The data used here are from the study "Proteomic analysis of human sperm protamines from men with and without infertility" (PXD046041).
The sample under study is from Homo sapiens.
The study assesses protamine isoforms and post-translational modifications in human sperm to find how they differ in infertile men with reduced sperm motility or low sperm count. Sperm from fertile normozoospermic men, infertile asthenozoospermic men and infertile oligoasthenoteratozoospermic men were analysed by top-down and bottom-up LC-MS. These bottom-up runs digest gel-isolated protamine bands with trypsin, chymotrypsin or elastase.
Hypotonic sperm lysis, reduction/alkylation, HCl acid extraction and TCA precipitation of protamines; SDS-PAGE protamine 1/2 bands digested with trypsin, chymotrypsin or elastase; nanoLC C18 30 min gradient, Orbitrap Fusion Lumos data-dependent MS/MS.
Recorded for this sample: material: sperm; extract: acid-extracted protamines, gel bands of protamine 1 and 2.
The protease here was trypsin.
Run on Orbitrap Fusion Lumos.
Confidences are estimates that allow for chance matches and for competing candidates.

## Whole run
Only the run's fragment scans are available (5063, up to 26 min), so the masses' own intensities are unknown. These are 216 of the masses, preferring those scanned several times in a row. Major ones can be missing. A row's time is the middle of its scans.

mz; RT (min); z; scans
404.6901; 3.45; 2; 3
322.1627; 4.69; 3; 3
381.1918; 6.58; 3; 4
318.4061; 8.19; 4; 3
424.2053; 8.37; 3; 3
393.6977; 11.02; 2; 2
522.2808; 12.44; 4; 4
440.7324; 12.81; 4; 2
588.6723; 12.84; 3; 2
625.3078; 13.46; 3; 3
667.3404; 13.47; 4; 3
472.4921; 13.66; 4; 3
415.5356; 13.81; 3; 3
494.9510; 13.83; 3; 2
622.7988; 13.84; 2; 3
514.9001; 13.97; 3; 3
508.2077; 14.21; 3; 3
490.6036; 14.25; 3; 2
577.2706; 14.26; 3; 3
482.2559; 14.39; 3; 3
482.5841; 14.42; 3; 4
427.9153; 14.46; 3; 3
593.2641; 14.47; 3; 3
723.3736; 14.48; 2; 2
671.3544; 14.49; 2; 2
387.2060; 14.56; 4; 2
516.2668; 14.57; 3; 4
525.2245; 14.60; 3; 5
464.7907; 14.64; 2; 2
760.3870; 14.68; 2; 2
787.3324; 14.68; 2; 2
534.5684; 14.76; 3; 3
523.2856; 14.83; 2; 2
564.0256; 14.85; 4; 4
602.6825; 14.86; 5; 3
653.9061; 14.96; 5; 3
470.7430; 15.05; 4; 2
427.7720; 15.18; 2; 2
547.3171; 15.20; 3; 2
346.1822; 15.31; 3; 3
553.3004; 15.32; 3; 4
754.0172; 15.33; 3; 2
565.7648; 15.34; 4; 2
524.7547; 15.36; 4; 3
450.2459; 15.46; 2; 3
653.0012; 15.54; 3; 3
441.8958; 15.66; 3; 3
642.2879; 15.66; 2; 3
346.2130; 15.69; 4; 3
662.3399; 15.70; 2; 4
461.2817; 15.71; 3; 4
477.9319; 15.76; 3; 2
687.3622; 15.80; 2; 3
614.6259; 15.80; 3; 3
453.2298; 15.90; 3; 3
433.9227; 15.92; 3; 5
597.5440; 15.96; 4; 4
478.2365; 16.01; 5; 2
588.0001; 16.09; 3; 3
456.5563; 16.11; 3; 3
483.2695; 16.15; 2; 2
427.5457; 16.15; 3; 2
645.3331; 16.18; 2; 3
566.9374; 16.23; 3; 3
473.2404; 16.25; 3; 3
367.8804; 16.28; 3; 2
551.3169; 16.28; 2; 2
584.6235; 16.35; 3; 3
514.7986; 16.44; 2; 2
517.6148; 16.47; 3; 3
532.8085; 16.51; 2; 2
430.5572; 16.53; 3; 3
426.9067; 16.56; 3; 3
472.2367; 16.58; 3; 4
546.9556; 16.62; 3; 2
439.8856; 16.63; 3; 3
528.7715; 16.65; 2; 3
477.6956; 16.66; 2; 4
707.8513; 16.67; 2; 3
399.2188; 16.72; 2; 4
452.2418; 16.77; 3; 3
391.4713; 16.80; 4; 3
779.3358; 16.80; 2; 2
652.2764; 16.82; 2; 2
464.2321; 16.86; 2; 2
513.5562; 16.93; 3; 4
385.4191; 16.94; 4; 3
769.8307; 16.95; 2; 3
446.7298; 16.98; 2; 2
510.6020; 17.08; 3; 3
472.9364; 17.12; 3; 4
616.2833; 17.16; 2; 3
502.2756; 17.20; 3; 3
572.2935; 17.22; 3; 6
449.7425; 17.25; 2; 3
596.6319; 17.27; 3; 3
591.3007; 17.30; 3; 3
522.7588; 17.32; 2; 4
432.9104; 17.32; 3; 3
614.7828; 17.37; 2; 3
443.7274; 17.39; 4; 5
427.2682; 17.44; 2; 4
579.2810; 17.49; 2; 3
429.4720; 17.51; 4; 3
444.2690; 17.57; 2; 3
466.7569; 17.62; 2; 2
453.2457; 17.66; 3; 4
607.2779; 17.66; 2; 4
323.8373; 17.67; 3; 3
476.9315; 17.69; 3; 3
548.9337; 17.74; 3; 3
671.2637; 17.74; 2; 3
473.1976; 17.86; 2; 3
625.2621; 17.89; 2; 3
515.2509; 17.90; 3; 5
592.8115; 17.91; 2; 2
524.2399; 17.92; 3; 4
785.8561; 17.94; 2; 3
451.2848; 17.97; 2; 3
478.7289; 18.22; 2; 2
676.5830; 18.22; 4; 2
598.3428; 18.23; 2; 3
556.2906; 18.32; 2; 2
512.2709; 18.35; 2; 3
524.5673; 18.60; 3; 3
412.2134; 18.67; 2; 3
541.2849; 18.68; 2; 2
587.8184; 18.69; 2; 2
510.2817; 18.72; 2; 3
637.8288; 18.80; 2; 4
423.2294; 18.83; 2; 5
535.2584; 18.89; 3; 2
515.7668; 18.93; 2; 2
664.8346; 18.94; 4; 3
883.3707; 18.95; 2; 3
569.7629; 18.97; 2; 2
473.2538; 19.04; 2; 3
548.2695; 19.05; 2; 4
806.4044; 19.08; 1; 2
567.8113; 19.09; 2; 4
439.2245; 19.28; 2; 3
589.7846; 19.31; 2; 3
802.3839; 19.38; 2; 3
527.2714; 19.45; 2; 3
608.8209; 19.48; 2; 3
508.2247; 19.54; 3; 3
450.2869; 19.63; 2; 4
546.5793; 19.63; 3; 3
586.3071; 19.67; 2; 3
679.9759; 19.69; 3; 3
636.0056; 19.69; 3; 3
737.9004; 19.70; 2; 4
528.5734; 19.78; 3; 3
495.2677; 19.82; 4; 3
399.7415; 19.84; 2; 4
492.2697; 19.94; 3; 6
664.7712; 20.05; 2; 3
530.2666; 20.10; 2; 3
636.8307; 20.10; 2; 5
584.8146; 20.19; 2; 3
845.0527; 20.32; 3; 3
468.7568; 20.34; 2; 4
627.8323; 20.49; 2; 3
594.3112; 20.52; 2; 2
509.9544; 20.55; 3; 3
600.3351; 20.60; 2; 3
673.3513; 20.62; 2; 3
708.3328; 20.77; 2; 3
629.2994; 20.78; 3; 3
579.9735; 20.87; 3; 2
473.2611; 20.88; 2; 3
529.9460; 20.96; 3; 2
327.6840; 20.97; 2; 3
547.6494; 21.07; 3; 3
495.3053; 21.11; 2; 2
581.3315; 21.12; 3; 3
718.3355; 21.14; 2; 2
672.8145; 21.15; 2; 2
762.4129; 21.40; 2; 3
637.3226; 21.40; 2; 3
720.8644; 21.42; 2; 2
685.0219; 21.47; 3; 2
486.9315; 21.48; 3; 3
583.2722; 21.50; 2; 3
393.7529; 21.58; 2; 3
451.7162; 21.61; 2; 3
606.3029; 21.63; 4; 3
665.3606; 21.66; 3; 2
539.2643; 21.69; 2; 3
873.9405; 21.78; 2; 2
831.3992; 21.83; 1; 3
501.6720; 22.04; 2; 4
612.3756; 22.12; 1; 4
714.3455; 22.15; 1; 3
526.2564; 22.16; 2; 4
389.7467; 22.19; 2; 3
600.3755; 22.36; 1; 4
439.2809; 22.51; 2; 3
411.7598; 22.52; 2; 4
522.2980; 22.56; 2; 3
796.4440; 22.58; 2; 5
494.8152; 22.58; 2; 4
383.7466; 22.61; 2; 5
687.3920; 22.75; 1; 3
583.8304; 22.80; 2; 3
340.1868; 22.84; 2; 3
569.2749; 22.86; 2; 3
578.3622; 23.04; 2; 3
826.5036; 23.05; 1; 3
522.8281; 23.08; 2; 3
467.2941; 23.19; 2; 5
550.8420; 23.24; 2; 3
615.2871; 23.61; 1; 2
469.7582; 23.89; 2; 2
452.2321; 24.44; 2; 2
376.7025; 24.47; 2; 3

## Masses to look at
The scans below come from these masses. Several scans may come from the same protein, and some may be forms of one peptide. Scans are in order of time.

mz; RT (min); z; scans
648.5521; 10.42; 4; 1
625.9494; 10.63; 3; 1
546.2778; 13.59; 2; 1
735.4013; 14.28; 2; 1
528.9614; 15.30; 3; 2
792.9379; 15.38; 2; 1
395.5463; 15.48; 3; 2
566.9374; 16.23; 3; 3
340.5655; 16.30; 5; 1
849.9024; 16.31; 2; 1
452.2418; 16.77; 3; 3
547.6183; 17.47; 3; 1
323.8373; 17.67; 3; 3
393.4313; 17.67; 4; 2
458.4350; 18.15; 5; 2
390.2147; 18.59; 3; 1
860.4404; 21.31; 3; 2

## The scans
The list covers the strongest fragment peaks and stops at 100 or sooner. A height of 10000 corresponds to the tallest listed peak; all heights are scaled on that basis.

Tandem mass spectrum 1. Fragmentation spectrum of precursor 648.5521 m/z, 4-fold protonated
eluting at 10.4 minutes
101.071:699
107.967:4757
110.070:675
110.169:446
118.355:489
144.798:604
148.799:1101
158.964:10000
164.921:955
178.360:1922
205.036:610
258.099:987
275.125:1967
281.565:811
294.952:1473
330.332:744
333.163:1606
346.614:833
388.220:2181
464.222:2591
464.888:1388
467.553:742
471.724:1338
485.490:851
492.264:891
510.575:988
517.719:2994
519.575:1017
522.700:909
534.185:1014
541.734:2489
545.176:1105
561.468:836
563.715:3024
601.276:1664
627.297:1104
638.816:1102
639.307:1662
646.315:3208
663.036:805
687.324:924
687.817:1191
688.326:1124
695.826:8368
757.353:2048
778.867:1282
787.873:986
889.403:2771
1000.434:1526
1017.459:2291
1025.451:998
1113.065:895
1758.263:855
Peak annotations:
- 695.826: b13++
- 646.315: y7
- 889.403: y9
- 464.222: b13+++
- 1017.459: y10
- 388.220: y4
- 757.353: y8-NH3
- 275.125: b2
- 601.276: y12++
- 1000.434: y10-NH3
- 778.867: b15-H2O++
- 787.873: b15++
- 101.071: Q immonium
- 110.070: H immonium
Best candidate: HHKGGQAHHGTQNPSQDQGNSPSGK, 0.90
Source protein: Semenogelin-2 (SEMG2, Q02383)

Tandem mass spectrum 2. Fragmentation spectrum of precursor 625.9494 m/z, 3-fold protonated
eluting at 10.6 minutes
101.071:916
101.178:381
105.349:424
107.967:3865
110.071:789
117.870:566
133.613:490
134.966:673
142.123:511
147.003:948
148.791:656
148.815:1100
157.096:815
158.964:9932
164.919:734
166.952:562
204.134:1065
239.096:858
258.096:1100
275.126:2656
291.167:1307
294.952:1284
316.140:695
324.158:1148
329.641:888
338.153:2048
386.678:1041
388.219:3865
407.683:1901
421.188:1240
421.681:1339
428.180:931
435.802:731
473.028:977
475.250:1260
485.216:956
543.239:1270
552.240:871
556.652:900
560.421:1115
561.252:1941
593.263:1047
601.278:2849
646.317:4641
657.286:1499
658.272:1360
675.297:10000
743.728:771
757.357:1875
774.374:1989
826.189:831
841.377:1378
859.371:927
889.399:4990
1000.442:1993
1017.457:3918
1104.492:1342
Relative to scan 1, the neutral mass is about 715.35 Da lighter. The peaks in common include scan 1's b2, y4, y7, y9, y10 and y12++. Moved by the same mass, divided by the ion's charge: scan 1's b13++ to 338.153 (b6++ here).
Peak annotations:
- 675.297: b6
- 889.399: y9
- 646.317: y7
- 1017.457: y10
- 388.219: y4
- 601.278: y12++
- 275.126: b2
- 338.153: b6++
- 1000.442: y10-NH3
- 774.374: y8
- 561.252: b5
- 757.357: y8-NH3
- 657.286: b6-H2O
- 841.377: b8-H2O
- 658.272: b6-NH3
- 1104.492: y11
- 421.681: b8-NH3++
- 291.167: y3
- 543.239: b5-H2O
- 475.250: y5
- 421.188: b8-H2O++
- 204.134: y2
- 386.678: b7++
- 485.216: b9-H2O++
- 428.180: PSQD internal
- 859.371: b8
- 101.071: Q immonium
- 329.641: b6-NH3++
- 110.071: H immonium
Best candidate: HHGTQNPSQDQGNSPSGK, 0.99
Source protein: Semenogelin-2 (SEMG2, Q02383)

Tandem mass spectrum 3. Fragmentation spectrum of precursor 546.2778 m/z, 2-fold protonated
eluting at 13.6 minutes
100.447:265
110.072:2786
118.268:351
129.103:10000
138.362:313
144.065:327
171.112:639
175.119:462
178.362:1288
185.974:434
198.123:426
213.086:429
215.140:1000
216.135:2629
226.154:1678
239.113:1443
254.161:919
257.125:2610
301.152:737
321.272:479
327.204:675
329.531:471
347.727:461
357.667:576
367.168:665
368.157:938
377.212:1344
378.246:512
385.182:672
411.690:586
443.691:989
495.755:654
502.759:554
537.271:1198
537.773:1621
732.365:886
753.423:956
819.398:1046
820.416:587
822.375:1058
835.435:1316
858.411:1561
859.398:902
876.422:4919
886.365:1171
Peak annotations:
- 876.422: y8
- 110.072: H immonium
- 216.135: b2
- 257.125: y2
- 537.773: parent-NH3++
- 858.411: y8-H2O
- 239.113: y2-H2O
- 835.435: b8
- 537.271: parent-H2O++
- 819.398: y7
- 368.157: y3-NH3
- 859.398: y8-NH3
- 732.365: y6
- 385.182: y3
- 367.168: y3-H2O
- 502.759: y9++
- 198.123: b2-H2O
Best candidate: SKGSFSIQHT, 0.99
Source protein: Semenogelin-2 (SEMG2, Q02383)

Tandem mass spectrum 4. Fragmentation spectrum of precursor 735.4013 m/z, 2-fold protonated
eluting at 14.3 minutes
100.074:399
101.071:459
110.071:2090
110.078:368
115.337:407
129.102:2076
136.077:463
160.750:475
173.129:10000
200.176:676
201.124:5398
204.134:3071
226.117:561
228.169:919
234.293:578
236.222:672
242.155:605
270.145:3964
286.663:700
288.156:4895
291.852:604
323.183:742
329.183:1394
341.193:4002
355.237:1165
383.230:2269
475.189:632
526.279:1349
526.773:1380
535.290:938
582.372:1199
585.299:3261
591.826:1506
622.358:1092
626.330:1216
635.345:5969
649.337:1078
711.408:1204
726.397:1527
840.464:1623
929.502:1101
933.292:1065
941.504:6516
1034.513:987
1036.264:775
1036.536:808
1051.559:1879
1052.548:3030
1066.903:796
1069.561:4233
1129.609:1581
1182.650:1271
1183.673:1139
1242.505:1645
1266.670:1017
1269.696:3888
Peak annotations:
- 173.129: a2
- 941.504: y8
- 635.345: y11++
- 201.124: b2
- 288.156: b3
- 1069.561: y9
- 341.193: y3
- 270.145: b3-H2O
- 204.134: y2
- 1052.548: y9-NH3
- 383.230: b4-H2O
- 110.071: H immonium
- 129.102: y1-H2O
- 1051.559: y9-H2O
- 840.464: y7
- 1129.609: b10
- 726.397: parent-H2O++
- 591.826: y10++
- 329.183: SIQ internal
- 526.773: y9-NH3++
- 526.279: y9-H2O++
- 1182.650: y10
- 626.330: y11-H2O++
- 711.408: y6
- 582.372: y5
- 1266.670: b11
- 535.290: y9++
- 323.183: y3-H2O
- 101.071: Q immonium
Best candidate: SISIQTEEKIHGK, 0.99
Source protein: Semenogelin-2 (SEMG2, Q02383)

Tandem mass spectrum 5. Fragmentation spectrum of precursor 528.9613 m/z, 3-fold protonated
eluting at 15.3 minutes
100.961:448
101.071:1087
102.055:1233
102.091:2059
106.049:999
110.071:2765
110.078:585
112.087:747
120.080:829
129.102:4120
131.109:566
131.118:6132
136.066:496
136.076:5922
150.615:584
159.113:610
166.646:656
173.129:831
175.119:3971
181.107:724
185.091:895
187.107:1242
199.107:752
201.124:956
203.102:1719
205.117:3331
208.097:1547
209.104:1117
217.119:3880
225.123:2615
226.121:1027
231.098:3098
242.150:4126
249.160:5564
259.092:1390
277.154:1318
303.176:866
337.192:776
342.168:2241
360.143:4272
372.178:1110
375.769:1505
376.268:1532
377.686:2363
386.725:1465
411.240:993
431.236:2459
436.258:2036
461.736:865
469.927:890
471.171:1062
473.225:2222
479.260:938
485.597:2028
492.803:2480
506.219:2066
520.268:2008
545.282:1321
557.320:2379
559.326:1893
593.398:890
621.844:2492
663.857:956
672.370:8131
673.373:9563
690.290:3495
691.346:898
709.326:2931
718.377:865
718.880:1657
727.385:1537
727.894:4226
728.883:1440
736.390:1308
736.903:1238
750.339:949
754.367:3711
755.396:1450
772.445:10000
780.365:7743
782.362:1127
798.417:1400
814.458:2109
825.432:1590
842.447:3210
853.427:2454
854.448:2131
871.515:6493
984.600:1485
Peak annotations:
- 772.445: y6
- 673.373: y5
- 672.370: y11++
- 871.515: y7
- 360.143: TEE internal
- 727.894: y12-NH3++
- 242.150: b2
- 175.119: y1
- 225.123: b2-NH3
- 621.844: y10++
- 492.803: y8++
- 431.236: y3
- 557.320: y9++
- 473.225: TEEL internal
- 436.258: y7++
- 559.326: y4
- 727.385: y12-H2O++
- 984.600: y8
- 386.725: y6++
- 736.390: y12++
- 102.055: E immonium
- 372.178: EEL internal
- 101.071: Q immonium
- 663.857: y11-NH3++
- 303.176: y2
- 337.192: y5++
- 112.087: R-NH3 immonium
Best candidate: LQTEELVVNKQQR, 0.99
Source protein: Semenogelin-2 (SEMG2, Q02383)

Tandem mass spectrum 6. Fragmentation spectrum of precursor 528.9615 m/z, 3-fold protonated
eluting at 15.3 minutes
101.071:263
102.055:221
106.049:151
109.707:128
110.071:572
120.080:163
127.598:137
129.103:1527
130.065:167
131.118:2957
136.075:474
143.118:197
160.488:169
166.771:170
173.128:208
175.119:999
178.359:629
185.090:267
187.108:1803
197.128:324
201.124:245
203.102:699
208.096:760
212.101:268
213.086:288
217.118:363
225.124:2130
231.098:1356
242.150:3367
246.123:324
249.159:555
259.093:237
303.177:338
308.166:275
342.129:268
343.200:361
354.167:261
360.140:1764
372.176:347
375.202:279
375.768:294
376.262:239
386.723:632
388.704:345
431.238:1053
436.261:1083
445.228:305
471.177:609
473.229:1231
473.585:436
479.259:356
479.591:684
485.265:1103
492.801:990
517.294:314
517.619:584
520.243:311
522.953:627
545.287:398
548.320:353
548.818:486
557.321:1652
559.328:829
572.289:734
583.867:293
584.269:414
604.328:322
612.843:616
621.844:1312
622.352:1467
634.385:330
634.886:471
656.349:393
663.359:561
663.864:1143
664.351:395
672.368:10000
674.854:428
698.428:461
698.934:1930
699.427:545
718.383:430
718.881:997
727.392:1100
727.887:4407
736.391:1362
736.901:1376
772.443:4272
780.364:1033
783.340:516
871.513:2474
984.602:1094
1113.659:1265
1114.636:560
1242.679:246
Same precursor as scan 5 and at about the same time. Recurring here: that scan's y7, y7++, y8, y8++, y9++, y10++, y11++ and y12++.
Peak annotations:
- 672.368: y11++
- 727.887: y12-NH3++
- 772.443: y6
- 242.150: b2
- 871.513: y7
- 225.124: b2-NH3
- 360.140: TEE internal
- 557.321: y9++
- 736.391: y12++
- 231.098: TE internal
- 621.844: y10++
- 663.864: y11-NH3++
- 727.392: y12-H2O++
- 984.602: y8
- 436.261: y7++
- 431.238: y3
- 175.119: y1
- 492.801: y8++
- 559.328: y4
- 203.102: TE-CO internal
- 386.723: y6++
- 522.953: parent-H2O+++
- 612.843: y10-H2O++
- 663.359: y11-H2O++
- 548.818: y9-NH3++
- 656.349: y5-NH3
- 343.200: b3
- 548.320: y9-H2O++
- 372.176: EEL internal
- 303.177: y2
- 213.086: TE-H2O internal
- 342.129: TEE-H2O internal
- 101.071: Q immonium
- 354.167: EEL-H2O internal
- 1242.679: y10
- 259.093: EE internal
- 102.055: E immonium
Best candidate: LQTEELVVNKQQR, 0.99
Source protein: Semenogelin-2 (SEMG2, Q02383)

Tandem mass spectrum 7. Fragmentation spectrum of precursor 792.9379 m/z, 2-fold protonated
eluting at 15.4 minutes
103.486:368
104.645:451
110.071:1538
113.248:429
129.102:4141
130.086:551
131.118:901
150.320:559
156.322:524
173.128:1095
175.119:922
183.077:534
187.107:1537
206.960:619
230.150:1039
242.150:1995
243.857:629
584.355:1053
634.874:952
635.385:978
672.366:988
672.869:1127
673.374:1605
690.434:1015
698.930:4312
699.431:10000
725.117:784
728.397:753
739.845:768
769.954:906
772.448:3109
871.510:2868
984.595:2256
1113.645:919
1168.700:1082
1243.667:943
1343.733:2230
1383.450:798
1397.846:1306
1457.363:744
Same neutral mass as scan 5, at another charge and at about the same time. The peaks in common include scan 5's b2, y1, y5, y6, y7, y8 and y11++.
Peak annotations:
- 772.448: y6
- 871.510: y7
- 984.595: y8
- 1343.733: y11
- 242.150: b2
- 673.374: y5
- 672.869: y11++ 13C
- 672.366: y11++
- 175.119: y1
- 1113.645: y9
Best candidate: LQTEELVVNKQQR, 0.99
Source protein: Semenogelin-2 (SEMG2, Q02383)

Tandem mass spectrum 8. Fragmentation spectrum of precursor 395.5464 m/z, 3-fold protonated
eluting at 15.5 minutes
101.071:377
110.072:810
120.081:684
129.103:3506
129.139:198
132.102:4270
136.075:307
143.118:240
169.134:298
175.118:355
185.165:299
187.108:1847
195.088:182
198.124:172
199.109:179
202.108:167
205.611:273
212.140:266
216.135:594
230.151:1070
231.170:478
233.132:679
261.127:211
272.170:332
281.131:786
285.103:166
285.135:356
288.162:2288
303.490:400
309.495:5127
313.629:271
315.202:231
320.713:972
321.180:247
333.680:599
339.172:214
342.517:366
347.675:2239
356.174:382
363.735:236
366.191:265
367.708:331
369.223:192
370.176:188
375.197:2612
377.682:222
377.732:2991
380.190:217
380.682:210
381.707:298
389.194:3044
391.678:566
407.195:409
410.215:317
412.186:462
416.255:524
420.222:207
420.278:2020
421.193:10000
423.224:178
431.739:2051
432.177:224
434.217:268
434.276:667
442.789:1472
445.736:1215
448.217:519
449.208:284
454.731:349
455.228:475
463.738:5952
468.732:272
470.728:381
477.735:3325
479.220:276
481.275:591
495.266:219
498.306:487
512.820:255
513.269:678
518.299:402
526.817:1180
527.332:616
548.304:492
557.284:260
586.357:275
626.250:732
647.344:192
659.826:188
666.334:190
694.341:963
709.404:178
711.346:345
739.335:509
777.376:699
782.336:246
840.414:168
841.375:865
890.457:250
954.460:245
Peak annotations:
- 421.193: b7++
- 132.102: y1
- 477.735: b8++
- 347.675: b6++
- 694.341: b6
- 841.375: b7
- 110.072: H immonium
- 777.376: b7-CH4SO
- 120.081: F immonium
- 216.135: b2
- 231.170: y2
- 412.186: b7-H2O++
- 410.215: b4
- 205.611: b4++
- 468.732: b8-H2O++
- 557.284: b5
- 954.460: b8
- 199.109: b2-NH3
- 198.124: b2-H2O
Best candidate: SKGHFHM(ox)IVI, 0.98
Source protein: Semenogelin-2 (SEMG2, Q02383)

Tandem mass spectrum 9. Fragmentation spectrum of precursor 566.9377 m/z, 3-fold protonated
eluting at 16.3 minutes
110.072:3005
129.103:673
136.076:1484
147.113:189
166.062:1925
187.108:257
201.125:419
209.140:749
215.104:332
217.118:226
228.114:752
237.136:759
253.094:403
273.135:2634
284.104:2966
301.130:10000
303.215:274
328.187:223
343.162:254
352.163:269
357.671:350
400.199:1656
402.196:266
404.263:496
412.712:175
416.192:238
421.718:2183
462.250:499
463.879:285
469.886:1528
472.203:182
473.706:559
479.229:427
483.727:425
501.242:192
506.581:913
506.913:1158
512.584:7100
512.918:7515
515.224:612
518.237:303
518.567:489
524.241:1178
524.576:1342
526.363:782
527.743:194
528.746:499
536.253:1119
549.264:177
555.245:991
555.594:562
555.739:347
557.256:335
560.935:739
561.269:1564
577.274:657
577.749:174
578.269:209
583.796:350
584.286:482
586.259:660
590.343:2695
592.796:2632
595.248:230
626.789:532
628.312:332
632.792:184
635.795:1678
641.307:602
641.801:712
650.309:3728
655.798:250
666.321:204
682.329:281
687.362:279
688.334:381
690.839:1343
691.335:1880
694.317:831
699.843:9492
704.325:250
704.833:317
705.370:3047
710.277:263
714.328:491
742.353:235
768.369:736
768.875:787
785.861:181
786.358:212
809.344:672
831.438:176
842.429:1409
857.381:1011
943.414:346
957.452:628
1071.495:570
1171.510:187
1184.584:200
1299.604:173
Peak annotations:
- 301.130: b2
- 699.843: y11++
- 512.918: y12+++ 13C
- 512.584: y12+++
- 650.309: y10++
- 705.370: y5
- 110.072: H immonium
- 590.343: y4
- 273.135: a2
- 592.796: y9++
- 421.718: y6++
- 691.335: y11-NH3++
- 400.199: b3
- 561.269: parent-NH3+++
- 136.076: Y immonium
- 842.429: y6
- 690.839: y11-H2O++
- 536.253: y8++
- 857.381: b7
- 768.875: y12++ 13C
- 237.136: HV internal
- 209.140: HV-CO internal
- 560.935: parent-H2O+++
- 768.369: y12++
- 641.801: y10-NH3++
- 129.103: y1-H2O
- 957.452: y7
- 515.224: b4
- 641.307: y10-H2O++
- 1071.495: y8
- 404.263: y3
- 584.286: y9-NH3++
- 479.229: y7++
- 253.094: DH internal
- 583.796: y9-H2O++
- 215.104: VD internal
- 628.312: b5
- 687.362: y5-H2O
- 303.215: y2
- 352.163: HVD internal
- 187.108: VD-CO internal
- 343.162: DIN internal
- 742.353: b6
- 328.187: VDI internal
- 1184.584: y9
- 527.743: y8-NH3++
- 147.113: y1
- 412.712: y6-H2O++
- 1299.604: y10
Best candidate: YHVDINDHDWTRK, 0.99
Source protein: Semenogelin-2 (SEMG2, Q02383)

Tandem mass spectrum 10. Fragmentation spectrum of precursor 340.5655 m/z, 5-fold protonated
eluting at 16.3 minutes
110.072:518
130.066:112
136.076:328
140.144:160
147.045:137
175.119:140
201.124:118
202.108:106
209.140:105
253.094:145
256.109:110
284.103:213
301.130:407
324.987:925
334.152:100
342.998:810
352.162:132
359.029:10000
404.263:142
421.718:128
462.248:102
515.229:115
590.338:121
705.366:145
Same neutral mass as scan 9, in a different charge state and at about the same time. The peaks in common include scan 9's b2, b4, y3, y4, y5 and y6++.
Peak annotations:
- 110.072: H immonium
- 301.130: b2
- 136.076: Y immonium
- 705.366: y5
- 404.263: y3
- 421.718: y6++
- 590.338: y4
- 515.229: b4
Best candidate: YHVDINDHDWTRK, 0.90
Source protein: Semenogelin-2 (SEMG2, Q02383)

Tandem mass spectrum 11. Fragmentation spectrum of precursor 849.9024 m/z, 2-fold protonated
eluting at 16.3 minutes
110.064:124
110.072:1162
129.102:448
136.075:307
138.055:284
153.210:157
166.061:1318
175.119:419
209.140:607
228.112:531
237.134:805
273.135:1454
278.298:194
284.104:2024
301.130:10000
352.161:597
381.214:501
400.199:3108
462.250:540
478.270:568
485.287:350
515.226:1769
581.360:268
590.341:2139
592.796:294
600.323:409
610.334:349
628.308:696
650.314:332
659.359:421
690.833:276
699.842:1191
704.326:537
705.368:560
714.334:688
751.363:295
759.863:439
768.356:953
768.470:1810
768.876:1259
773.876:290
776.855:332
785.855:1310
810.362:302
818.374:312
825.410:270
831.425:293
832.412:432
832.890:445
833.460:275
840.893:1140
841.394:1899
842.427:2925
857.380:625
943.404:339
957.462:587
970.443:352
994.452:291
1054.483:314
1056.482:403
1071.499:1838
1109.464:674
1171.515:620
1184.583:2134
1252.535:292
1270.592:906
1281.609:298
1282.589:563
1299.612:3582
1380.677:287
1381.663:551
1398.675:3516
The same neutral mass as scan 10, in a different charge state and at about the same time. The peaks in common include that scan's b2, b4, y4 and y5.
Peak annotations:
- 301.130: b2
- 1299.612: y10
- 1398.675: y11
- 400.199: b3
- 842.427: y6
- 590.341: y4
- 1184.583: y9
- 841.394: parent-NH3++
- 1071.499: y8
- 515.226: b4
- 273.135: a2
- 699.842: y11++
- 110.072: H immonium
- 840.893: parent-H2O++
- 237.134: HV internal
- 628.308: b5
- 1109.464: b9
- 857.380: b7
- 209.140: HV-CO internal
- 352.161: HVD internal
- 957.462: y7
- 1282.589: y10-NH3
- 705.368: y5
- 1381.663: y11-NH3
- 129.102: y1-H2O
- 759.863: y12-NH3++
- 650.314: y10++
- 776.855: b12++
- 1054.483: y8-NH3
- 136.075: Y immonium
- 1281.609: y10-H2O
- 592.796: y9++
- 1380.677: y11-H2O
- 690.833: y11-H2O++
- 825.410: y6-NH3
Best candidate: YHVDINDHDWTRK, 0.99
Source protein: Semenogelin-2 (SEMG2, Q02383)

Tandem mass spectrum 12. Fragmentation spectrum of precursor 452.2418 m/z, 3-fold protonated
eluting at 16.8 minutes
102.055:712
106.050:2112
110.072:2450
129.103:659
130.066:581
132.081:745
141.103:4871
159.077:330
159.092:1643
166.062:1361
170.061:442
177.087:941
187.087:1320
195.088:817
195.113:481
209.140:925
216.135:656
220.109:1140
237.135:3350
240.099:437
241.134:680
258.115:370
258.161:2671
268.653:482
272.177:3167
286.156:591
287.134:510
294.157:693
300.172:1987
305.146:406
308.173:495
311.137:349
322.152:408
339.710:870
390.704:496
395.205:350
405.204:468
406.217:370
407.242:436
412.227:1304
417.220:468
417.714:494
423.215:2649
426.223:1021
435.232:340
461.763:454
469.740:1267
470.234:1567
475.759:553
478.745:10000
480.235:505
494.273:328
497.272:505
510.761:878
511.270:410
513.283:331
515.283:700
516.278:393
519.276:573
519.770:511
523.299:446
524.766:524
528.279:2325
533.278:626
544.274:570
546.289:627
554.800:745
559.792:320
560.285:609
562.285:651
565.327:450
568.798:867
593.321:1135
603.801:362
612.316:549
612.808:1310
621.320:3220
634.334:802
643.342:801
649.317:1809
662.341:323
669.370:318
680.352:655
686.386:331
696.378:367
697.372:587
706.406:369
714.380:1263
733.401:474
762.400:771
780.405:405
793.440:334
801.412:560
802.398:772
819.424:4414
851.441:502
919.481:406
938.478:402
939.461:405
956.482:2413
Peak annotations:
- 478.745: y9++
- 819.424: y8
- 237.135: VH internal
- 621.320: y11++
- 272.177: a2
- 258.161: WV-CO internal
- 423.215: WVH internal
- 110.072: H immonium
- 956.482: y9
- 528.279: y10++
- 106.050: y1
- 300.172: b2
- 649.317: y6
- 159.092: W immonium
- 470.234: y9-NH3++
- 612.808: y11-NH3++
- 469.740: y9-H2O++
- 593.321: b5
- 177.087: y2
- 209.140: VH-CO internal
- 195.088: HG internal
- 802.398: y8-NH3
- 762.400: y7
- 102.055: E immonium
- 294.157: VHG internal
- 216.135: SK internal
- 562.285: y5
- 286.156: WV internal
- 519.276: y10-H2O++
- 544.274: y5-H2O
- 801.412: y8-H2O
- 612.316: y11-H2O++
- 519.770: y10-NH3++
- 287.134: y3-H2O
- 480.235: WVHG internal
- 308.173: HGL internal
- 268.653: b4++
- 565.327: a5
- 407.242: VHGL internal
- 305.146: y3
- 939.461: y9-NH3
- 938.478: y9-H2O
- 706.406: b6
- 395.205: HGLS internal
- 793.440: b7
- 159.077: y2-H2O
Best candidate: LWVHGLSKEQAS, 0.99
Source protein: Semenogelin-2 (SEMG2, Q02383)

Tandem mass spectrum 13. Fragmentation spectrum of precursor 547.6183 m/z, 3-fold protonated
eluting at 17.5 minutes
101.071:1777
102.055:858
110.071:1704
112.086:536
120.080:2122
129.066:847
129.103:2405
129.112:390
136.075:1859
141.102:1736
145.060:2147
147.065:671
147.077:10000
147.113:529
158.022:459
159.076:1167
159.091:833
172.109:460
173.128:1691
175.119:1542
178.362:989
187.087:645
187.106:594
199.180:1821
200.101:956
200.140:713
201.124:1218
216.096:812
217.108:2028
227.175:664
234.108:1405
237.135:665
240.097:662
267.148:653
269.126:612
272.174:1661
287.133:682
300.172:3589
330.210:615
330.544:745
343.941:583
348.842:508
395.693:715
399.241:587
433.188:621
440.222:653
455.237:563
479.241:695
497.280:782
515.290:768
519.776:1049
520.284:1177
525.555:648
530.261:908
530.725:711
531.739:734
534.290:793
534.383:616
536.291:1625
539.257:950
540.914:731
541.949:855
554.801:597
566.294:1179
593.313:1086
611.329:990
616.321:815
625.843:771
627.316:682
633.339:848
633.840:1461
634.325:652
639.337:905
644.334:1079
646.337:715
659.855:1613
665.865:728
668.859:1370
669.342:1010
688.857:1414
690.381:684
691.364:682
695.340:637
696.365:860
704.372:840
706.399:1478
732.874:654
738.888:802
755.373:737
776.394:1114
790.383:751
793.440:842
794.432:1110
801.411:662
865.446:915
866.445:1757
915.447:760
Against scan 12, this peptide measures about 286.13 Da heavier. Recurring here: scan 12's b2, b5, b6 and b7.
Peak annotations:
- 147.077: y2
- 300.172: b2
- 101.071: Q immonium
- 110.071: H immonium
- 272.174: a2
- 536.291: b4
- 659.855: b12-H2O++
- 706.399: b6
- 234.108: y3
- 668.859: b12++
- 776.394: b15++
- 593.313: b5
- 102.055: E immonium
- 541.949: parent-NH3+++
- 129.066: y2-H2O
- 793.440: b7
- 704.372: b13++
- 159.091: W immonium
- 616.321: b11-H2O++
- 216.096: y3-H2O
- 738.888: b14-H2O++
- 755.373: y15-H2O++
- 287.133: y4-H2O
- 399.241: b3
Best candidate: LWVHGLSKEQASASGA, 0.99
Source protein: Semenogelin-2 (SEMG2, Q02383)

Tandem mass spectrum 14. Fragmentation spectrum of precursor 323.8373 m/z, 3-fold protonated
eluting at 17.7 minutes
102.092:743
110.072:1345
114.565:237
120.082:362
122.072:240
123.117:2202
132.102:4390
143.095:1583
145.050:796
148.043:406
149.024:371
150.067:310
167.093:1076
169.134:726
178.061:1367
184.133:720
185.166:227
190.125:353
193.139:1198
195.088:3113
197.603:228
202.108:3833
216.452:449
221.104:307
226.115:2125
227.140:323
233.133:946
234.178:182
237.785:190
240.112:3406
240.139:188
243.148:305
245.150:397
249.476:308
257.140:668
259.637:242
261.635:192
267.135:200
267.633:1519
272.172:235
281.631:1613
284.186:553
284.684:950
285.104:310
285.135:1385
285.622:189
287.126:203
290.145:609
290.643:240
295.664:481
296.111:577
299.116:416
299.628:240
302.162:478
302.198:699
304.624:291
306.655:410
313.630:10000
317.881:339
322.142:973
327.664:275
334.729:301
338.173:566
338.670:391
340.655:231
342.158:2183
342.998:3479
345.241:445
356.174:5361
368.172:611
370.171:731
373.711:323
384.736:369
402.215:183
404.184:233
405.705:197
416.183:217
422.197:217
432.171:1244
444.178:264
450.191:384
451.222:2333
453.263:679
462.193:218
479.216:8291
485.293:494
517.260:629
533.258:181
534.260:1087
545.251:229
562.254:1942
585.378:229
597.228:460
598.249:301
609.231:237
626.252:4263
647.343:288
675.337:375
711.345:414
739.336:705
Relative to scan 8, the neutral mass is about 215.13 Da lighter. The peaks in common include that scan's y1. Moved by the same mass, divided by the ion's charge: that scan's b4 to 195.088 (b2 here), b5 to 342.158 (b3 here), b6 to 479.216 (b4 here), b6++ to 240.112 (b4++ here), b7 to 626.252 (b5 here).
Peak annotations:
- 313.630: b5++
- 479.216: b4
- 132.102: y1
- 626.252: b5
- 240.112: b4++
- 195.088: b2
- 451.222: a4
- 342.158: b3
- 562.254: b5-CH4SO
- 110.072: H immonium
- 432.171: FHM(ox) internal
- 167.093: a2
- 370.171: b6++
- 739.336: b6
- 711.345: a6
- 675.337: b6-CH4SO
- 120.082: F immonium
- 304.624: b5-H2O++
- 422.197: HFH internal
Best candidate: GHFHM(ox)IVI, 0.98
Source protein: Semenogelin-2 (SEMG2, Q02383)

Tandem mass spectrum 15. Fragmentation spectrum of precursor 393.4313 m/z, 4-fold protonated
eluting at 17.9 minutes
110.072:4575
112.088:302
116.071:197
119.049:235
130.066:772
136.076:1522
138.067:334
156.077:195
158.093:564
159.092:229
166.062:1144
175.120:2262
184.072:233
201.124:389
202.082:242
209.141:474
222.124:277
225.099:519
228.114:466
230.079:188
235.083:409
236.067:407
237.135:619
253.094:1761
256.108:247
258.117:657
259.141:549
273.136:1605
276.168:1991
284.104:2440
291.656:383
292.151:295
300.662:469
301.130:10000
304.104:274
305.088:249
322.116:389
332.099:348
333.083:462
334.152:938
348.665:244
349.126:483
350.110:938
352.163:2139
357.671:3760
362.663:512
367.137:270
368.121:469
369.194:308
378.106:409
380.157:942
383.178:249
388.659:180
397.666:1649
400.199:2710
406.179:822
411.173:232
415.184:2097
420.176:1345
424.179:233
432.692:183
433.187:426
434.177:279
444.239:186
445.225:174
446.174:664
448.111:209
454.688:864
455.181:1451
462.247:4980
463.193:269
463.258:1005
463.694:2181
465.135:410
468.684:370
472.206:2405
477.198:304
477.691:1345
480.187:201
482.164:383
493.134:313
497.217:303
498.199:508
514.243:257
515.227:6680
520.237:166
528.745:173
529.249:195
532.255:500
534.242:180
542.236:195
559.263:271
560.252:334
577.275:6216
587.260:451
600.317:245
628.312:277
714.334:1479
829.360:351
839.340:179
Compared with scan 11, the neutral mass is about 128.09 Da lighter. Recurring here: scan 11's b2, b3, b4 and b5. Shifted by that mass, divided by the ion's charge: scan 11's y4 to 462.247 (y3 here), y5 to 577.275 (y4 here), y6 to 714.334 (y5 here), y7 to 829.360 (y6 here), y9++ to 528.745 (y8++ here).
Peak annotations:
- 301.130: b2
- 515.227: b4
- 577.275: y4
- 462.247: y3
- 110.072: H immonium
- 357.671: y5++
- 400.199: b3
- 472.206: y7++
- 175.120: y1
- 463.694: y7-NH3++
- 352.163: HVD internal
- 415.184: y6++
- 276.168: y2
- 253.094: DH internal
- 273.136: a2
- 136.076: Y immonium
- 714.334: y5
- 406.179: y6-H2O++
- 258.117: b4++
- 237.135: HV internal
- 158.093: y1-NH3
- 259.141: y2-NH3
- 225.099: DH-CO internal
- 209.141: HV-CO internal
- 368.121: DHD internal
- 482.164: NDHD internal
- 829.360: y6
- 560.252: y4-NH3
- 497.217: b4-H2O
- 112.088: R-NH3 immonium
- 628.312: b5
- 559.263: y4-H2O
- 367.137: NDH internal
- 600.317: a5
- 348.665: y5-H2O++
- 202.082: ND-CO internal
- 159.092: W immonium
- 529.249: y8++ 13C
- 230.079: ND internal
- 444.239: y3-H2O
- 445.225: y3-NH3
- 528.745: y8++
- 520.237: y8-NH3++
Best candidate: YHVDINDHDWTR, 0.99
Source protein: Semenogelin-2 (SEMG2, Q02383)

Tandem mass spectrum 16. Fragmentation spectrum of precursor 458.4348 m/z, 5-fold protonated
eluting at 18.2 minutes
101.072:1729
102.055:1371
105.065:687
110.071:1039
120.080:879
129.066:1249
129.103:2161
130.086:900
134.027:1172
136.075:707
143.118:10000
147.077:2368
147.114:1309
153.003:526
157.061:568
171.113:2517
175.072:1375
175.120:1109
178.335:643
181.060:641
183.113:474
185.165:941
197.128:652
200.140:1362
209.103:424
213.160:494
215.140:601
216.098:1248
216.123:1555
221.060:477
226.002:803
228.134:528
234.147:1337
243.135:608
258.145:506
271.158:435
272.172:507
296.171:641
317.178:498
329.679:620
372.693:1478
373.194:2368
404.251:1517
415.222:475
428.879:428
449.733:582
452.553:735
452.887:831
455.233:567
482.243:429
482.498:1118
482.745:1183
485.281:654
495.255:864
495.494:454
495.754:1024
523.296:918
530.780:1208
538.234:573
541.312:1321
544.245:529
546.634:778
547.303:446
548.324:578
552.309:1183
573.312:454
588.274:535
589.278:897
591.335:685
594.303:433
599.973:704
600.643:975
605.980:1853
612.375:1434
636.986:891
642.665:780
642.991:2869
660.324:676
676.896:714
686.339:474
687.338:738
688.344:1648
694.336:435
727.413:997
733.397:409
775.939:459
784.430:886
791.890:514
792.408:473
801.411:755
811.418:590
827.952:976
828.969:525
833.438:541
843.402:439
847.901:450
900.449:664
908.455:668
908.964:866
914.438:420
Peak annotations:
- 143.118: a2
- 171.113: b2
- 129.103: y1-H2O
- 404.251: y4
- 612.375: y10++
- 102.055: E immonium
- 234.147: y2
- 541.312: y5
- 147.114: y1
- 552.309: y14+++
- 110.071: H immonium
- 727.413: y12++
- 827.952: y14++
- 523.296: y13+++
- 130.086: y1-NH3
- 784.430: y13++
- 676.896: y11++
- 485.281: y12+++
- 548.324: y9++
- 258.145: b3
- 775.939: y13-NH3++
- 271.158: y5++
Best candidate: GLSSQ(deam)C(cam)SNTEKRLWVHGLSK, 0.45; alternatively GLSSQC(cam)SN(deam)TEKRLWVHGLSK, 0.45
Source protein: Semenogelin-2 (SEMG2, Q02383)

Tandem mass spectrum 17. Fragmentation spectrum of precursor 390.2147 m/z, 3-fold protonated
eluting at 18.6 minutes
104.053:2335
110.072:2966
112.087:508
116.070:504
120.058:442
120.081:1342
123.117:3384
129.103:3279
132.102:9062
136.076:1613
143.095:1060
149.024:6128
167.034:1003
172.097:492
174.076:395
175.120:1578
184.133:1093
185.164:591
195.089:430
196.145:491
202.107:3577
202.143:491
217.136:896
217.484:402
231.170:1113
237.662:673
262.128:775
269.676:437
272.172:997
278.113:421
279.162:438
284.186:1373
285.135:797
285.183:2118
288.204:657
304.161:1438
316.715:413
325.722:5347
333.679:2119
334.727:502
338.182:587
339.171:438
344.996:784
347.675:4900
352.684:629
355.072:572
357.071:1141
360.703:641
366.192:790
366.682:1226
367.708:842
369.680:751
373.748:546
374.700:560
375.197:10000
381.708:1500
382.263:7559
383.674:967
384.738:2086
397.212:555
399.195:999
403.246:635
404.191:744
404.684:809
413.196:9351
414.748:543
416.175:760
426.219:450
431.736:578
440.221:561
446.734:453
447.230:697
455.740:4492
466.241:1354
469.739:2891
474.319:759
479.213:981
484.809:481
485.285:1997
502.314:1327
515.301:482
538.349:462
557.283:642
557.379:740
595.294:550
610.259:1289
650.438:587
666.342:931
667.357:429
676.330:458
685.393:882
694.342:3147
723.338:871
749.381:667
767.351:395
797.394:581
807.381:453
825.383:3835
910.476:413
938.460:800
Relative to scan 8, the neutral mass is about 16.00 Da lighter. The peaks in common include that scan's b5, b6, b6++, y1 and y2. Shifted by that mass, divided by the ion's charge: scan 8's b7 to 825.383, b7++ to 413.196, b8 to 938.460, b8++ to 469.739.
Peak annotations:
- 413.196: b7++
- 132.102: y1
- 347.675: b6++
- 825.383: b7
- 694.342: b6
- 110.072: H immonium
- 469.739: b8++
- 104.053: M immonium
- 120.081: F immonium
- 231.170: y2
- 479.213: GHFH internal
- 404.684: b7-NH3++
- 938.460: b8
- 416.175: FHM internal
- 404.191: b7-H2O++
- 557.283: b5
- 676.330: b6-H2O
- 807.381: b7-H2O
- 910.476: a8
Best candidate: SKGHFHMIVI, 0.98
Source protein: Semenogelin-2 (SEMG2, Q02383)

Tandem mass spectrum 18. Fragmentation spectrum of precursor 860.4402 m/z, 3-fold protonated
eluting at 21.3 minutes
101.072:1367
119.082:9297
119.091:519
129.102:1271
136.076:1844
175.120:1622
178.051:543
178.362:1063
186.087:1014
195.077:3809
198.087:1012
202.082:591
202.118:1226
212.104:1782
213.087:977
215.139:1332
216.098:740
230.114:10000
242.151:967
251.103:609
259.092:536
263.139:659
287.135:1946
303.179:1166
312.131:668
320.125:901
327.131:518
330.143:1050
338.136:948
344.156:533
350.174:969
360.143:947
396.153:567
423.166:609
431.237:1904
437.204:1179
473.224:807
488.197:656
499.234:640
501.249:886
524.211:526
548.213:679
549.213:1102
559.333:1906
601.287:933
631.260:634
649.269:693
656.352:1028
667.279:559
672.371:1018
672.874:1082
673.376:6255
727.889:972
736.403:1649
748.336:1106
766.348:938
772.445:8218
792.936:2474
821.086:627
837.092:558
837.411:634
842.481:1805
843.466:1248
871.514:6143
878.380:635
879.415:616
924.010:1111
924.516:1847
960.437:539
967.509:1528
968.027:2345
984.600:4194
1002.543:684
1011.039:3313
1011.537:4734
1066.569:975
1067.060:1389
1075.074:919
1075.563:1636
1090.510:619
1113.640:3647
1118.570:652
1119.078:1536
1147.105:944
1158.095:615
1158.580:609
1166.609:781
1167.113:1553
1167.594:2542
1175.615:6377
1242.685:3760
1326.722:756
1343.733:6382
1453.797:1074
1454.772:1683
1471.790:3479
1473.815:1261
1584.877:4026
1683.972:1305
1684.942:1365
Relative to scan 6, the neutral mass is about 994.44 Da heavier. Shared peaks include that scan's y3, y4, y6, y7, y8, y10, y11++ and y12++.
Peak annotations:
- 230.114: b2
- 772.445: y6
- 1343.733: y11
- 1175.615: y21++
- 673.376: y5
- 871.514: y7
- 1011.537: y17++ 13C
- 984.600: y8
- 1584.877: y13
- 1242.685: y10
- 1113.640: y9
- 1471.790: y12
- 1011.039: y17++
- 792.936: y13++
- 287.135: b3
- 559.333: y4
- 431.237: y3
- 924.516: y15++ 13C
- 136.076: Y immonium
- 842.481: y14++
- 212.104: b2-H2O
- 1454.772: y12-NH3
- 736.403: y12++
- 175.120: y1
- 1167.113: y21-H2O++ 13C
- 101.072: Q immonium
- 202.118: a2
- 437.204: SSYV internal
- 303.179: y2
- 924.010: y15++
- 672.874: y11++ 13C
- 330.143: QGGS internal
- 656.352: y5-NH3
- 672.371: y11++
- 186.087: QG internal
- 198.087: SQ-H2O internal
- 213.087: b2-NH3
- 727.889: y12-NH3++
- 350.174: SYV internal
- 242.151: LQ internal
- 338.136: SSY internal
- 360.143: TEE internal
- 1147.105: y20++
- 1075.074: y18++
- 320.125: SSY-H2O internal
- 473.224: TEEL internal
- 1166.609: y21-H2O++
- 216.098: SQ internal
- 263.139: YV internal
- 488.197: QTEE internal
- 1090.510: b11-H2O
- 251.103: SY internal
- 202.082: GGS internal
- 259.092: EE internal
- 344.156: b4
- 327.131: b4-NH3
Best candidate: TQGGSQSSYVLQTEELVVNKQQR, 0.99
Source protein: Semenogelin-2 (SEMG2, Q02383)

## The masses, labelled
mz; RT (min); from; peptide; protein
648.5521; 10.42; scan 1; HHKGGQAHHGTQNPSQDQGNSPSGK; SEMG2
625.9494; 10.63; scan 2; HHGTQNPSQDQGNSPSGK; SEMG2
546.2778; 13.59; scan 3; SKGSFSIQHT; SEMG2
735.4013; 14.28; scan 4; SISIQTEEKIHGK; SEMG2
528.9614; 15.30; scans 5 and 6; LQTEELVVNKQQR; SEMG2
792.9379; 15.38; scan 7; LQTEELVVNKQQR; SEMG2
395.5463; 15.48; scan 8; SKGHFHM(ox)IVI; SEMG2
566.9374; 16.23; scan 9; YHVDINDHDWTRK; SEMG2
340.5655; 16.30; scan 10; YHVDINDHDWTRK; SEMG2
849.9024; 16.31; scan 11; YHVDINDHDWTRK; SEMG2
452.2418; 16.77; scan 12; LWVHGLSKEQAS; SEMG2
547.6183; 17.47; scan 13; LWVHGLSKEQASASGA; SEMG2
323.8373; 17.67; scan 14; GHFHM(ox)IVI; SEMG2
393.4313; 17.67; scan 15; YHVDINDHDWTR; SEMG2
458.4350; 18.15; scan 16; GLSSQ(deam)C(cam)SNTEKRLWVHGLSK (uncertain); SEMG2
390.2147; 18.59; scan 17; SKGHFHMIVI; SEMG2
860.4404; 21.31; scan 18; TQGGSQSSYVLQTEELVVNKQQR; SEMG2

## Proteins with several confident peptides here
- Scans 1, 2, 3, 4, 5, 6, 7, 8, 9, 10, 11, 12, 13, 14, 15, 16, 17 and 18: 13 peptides of Semenogelin-2 (SEMG2, Q02383). These scans cover residues 59-81, 119-181, 186-208 and 313-325 of its 582 residues.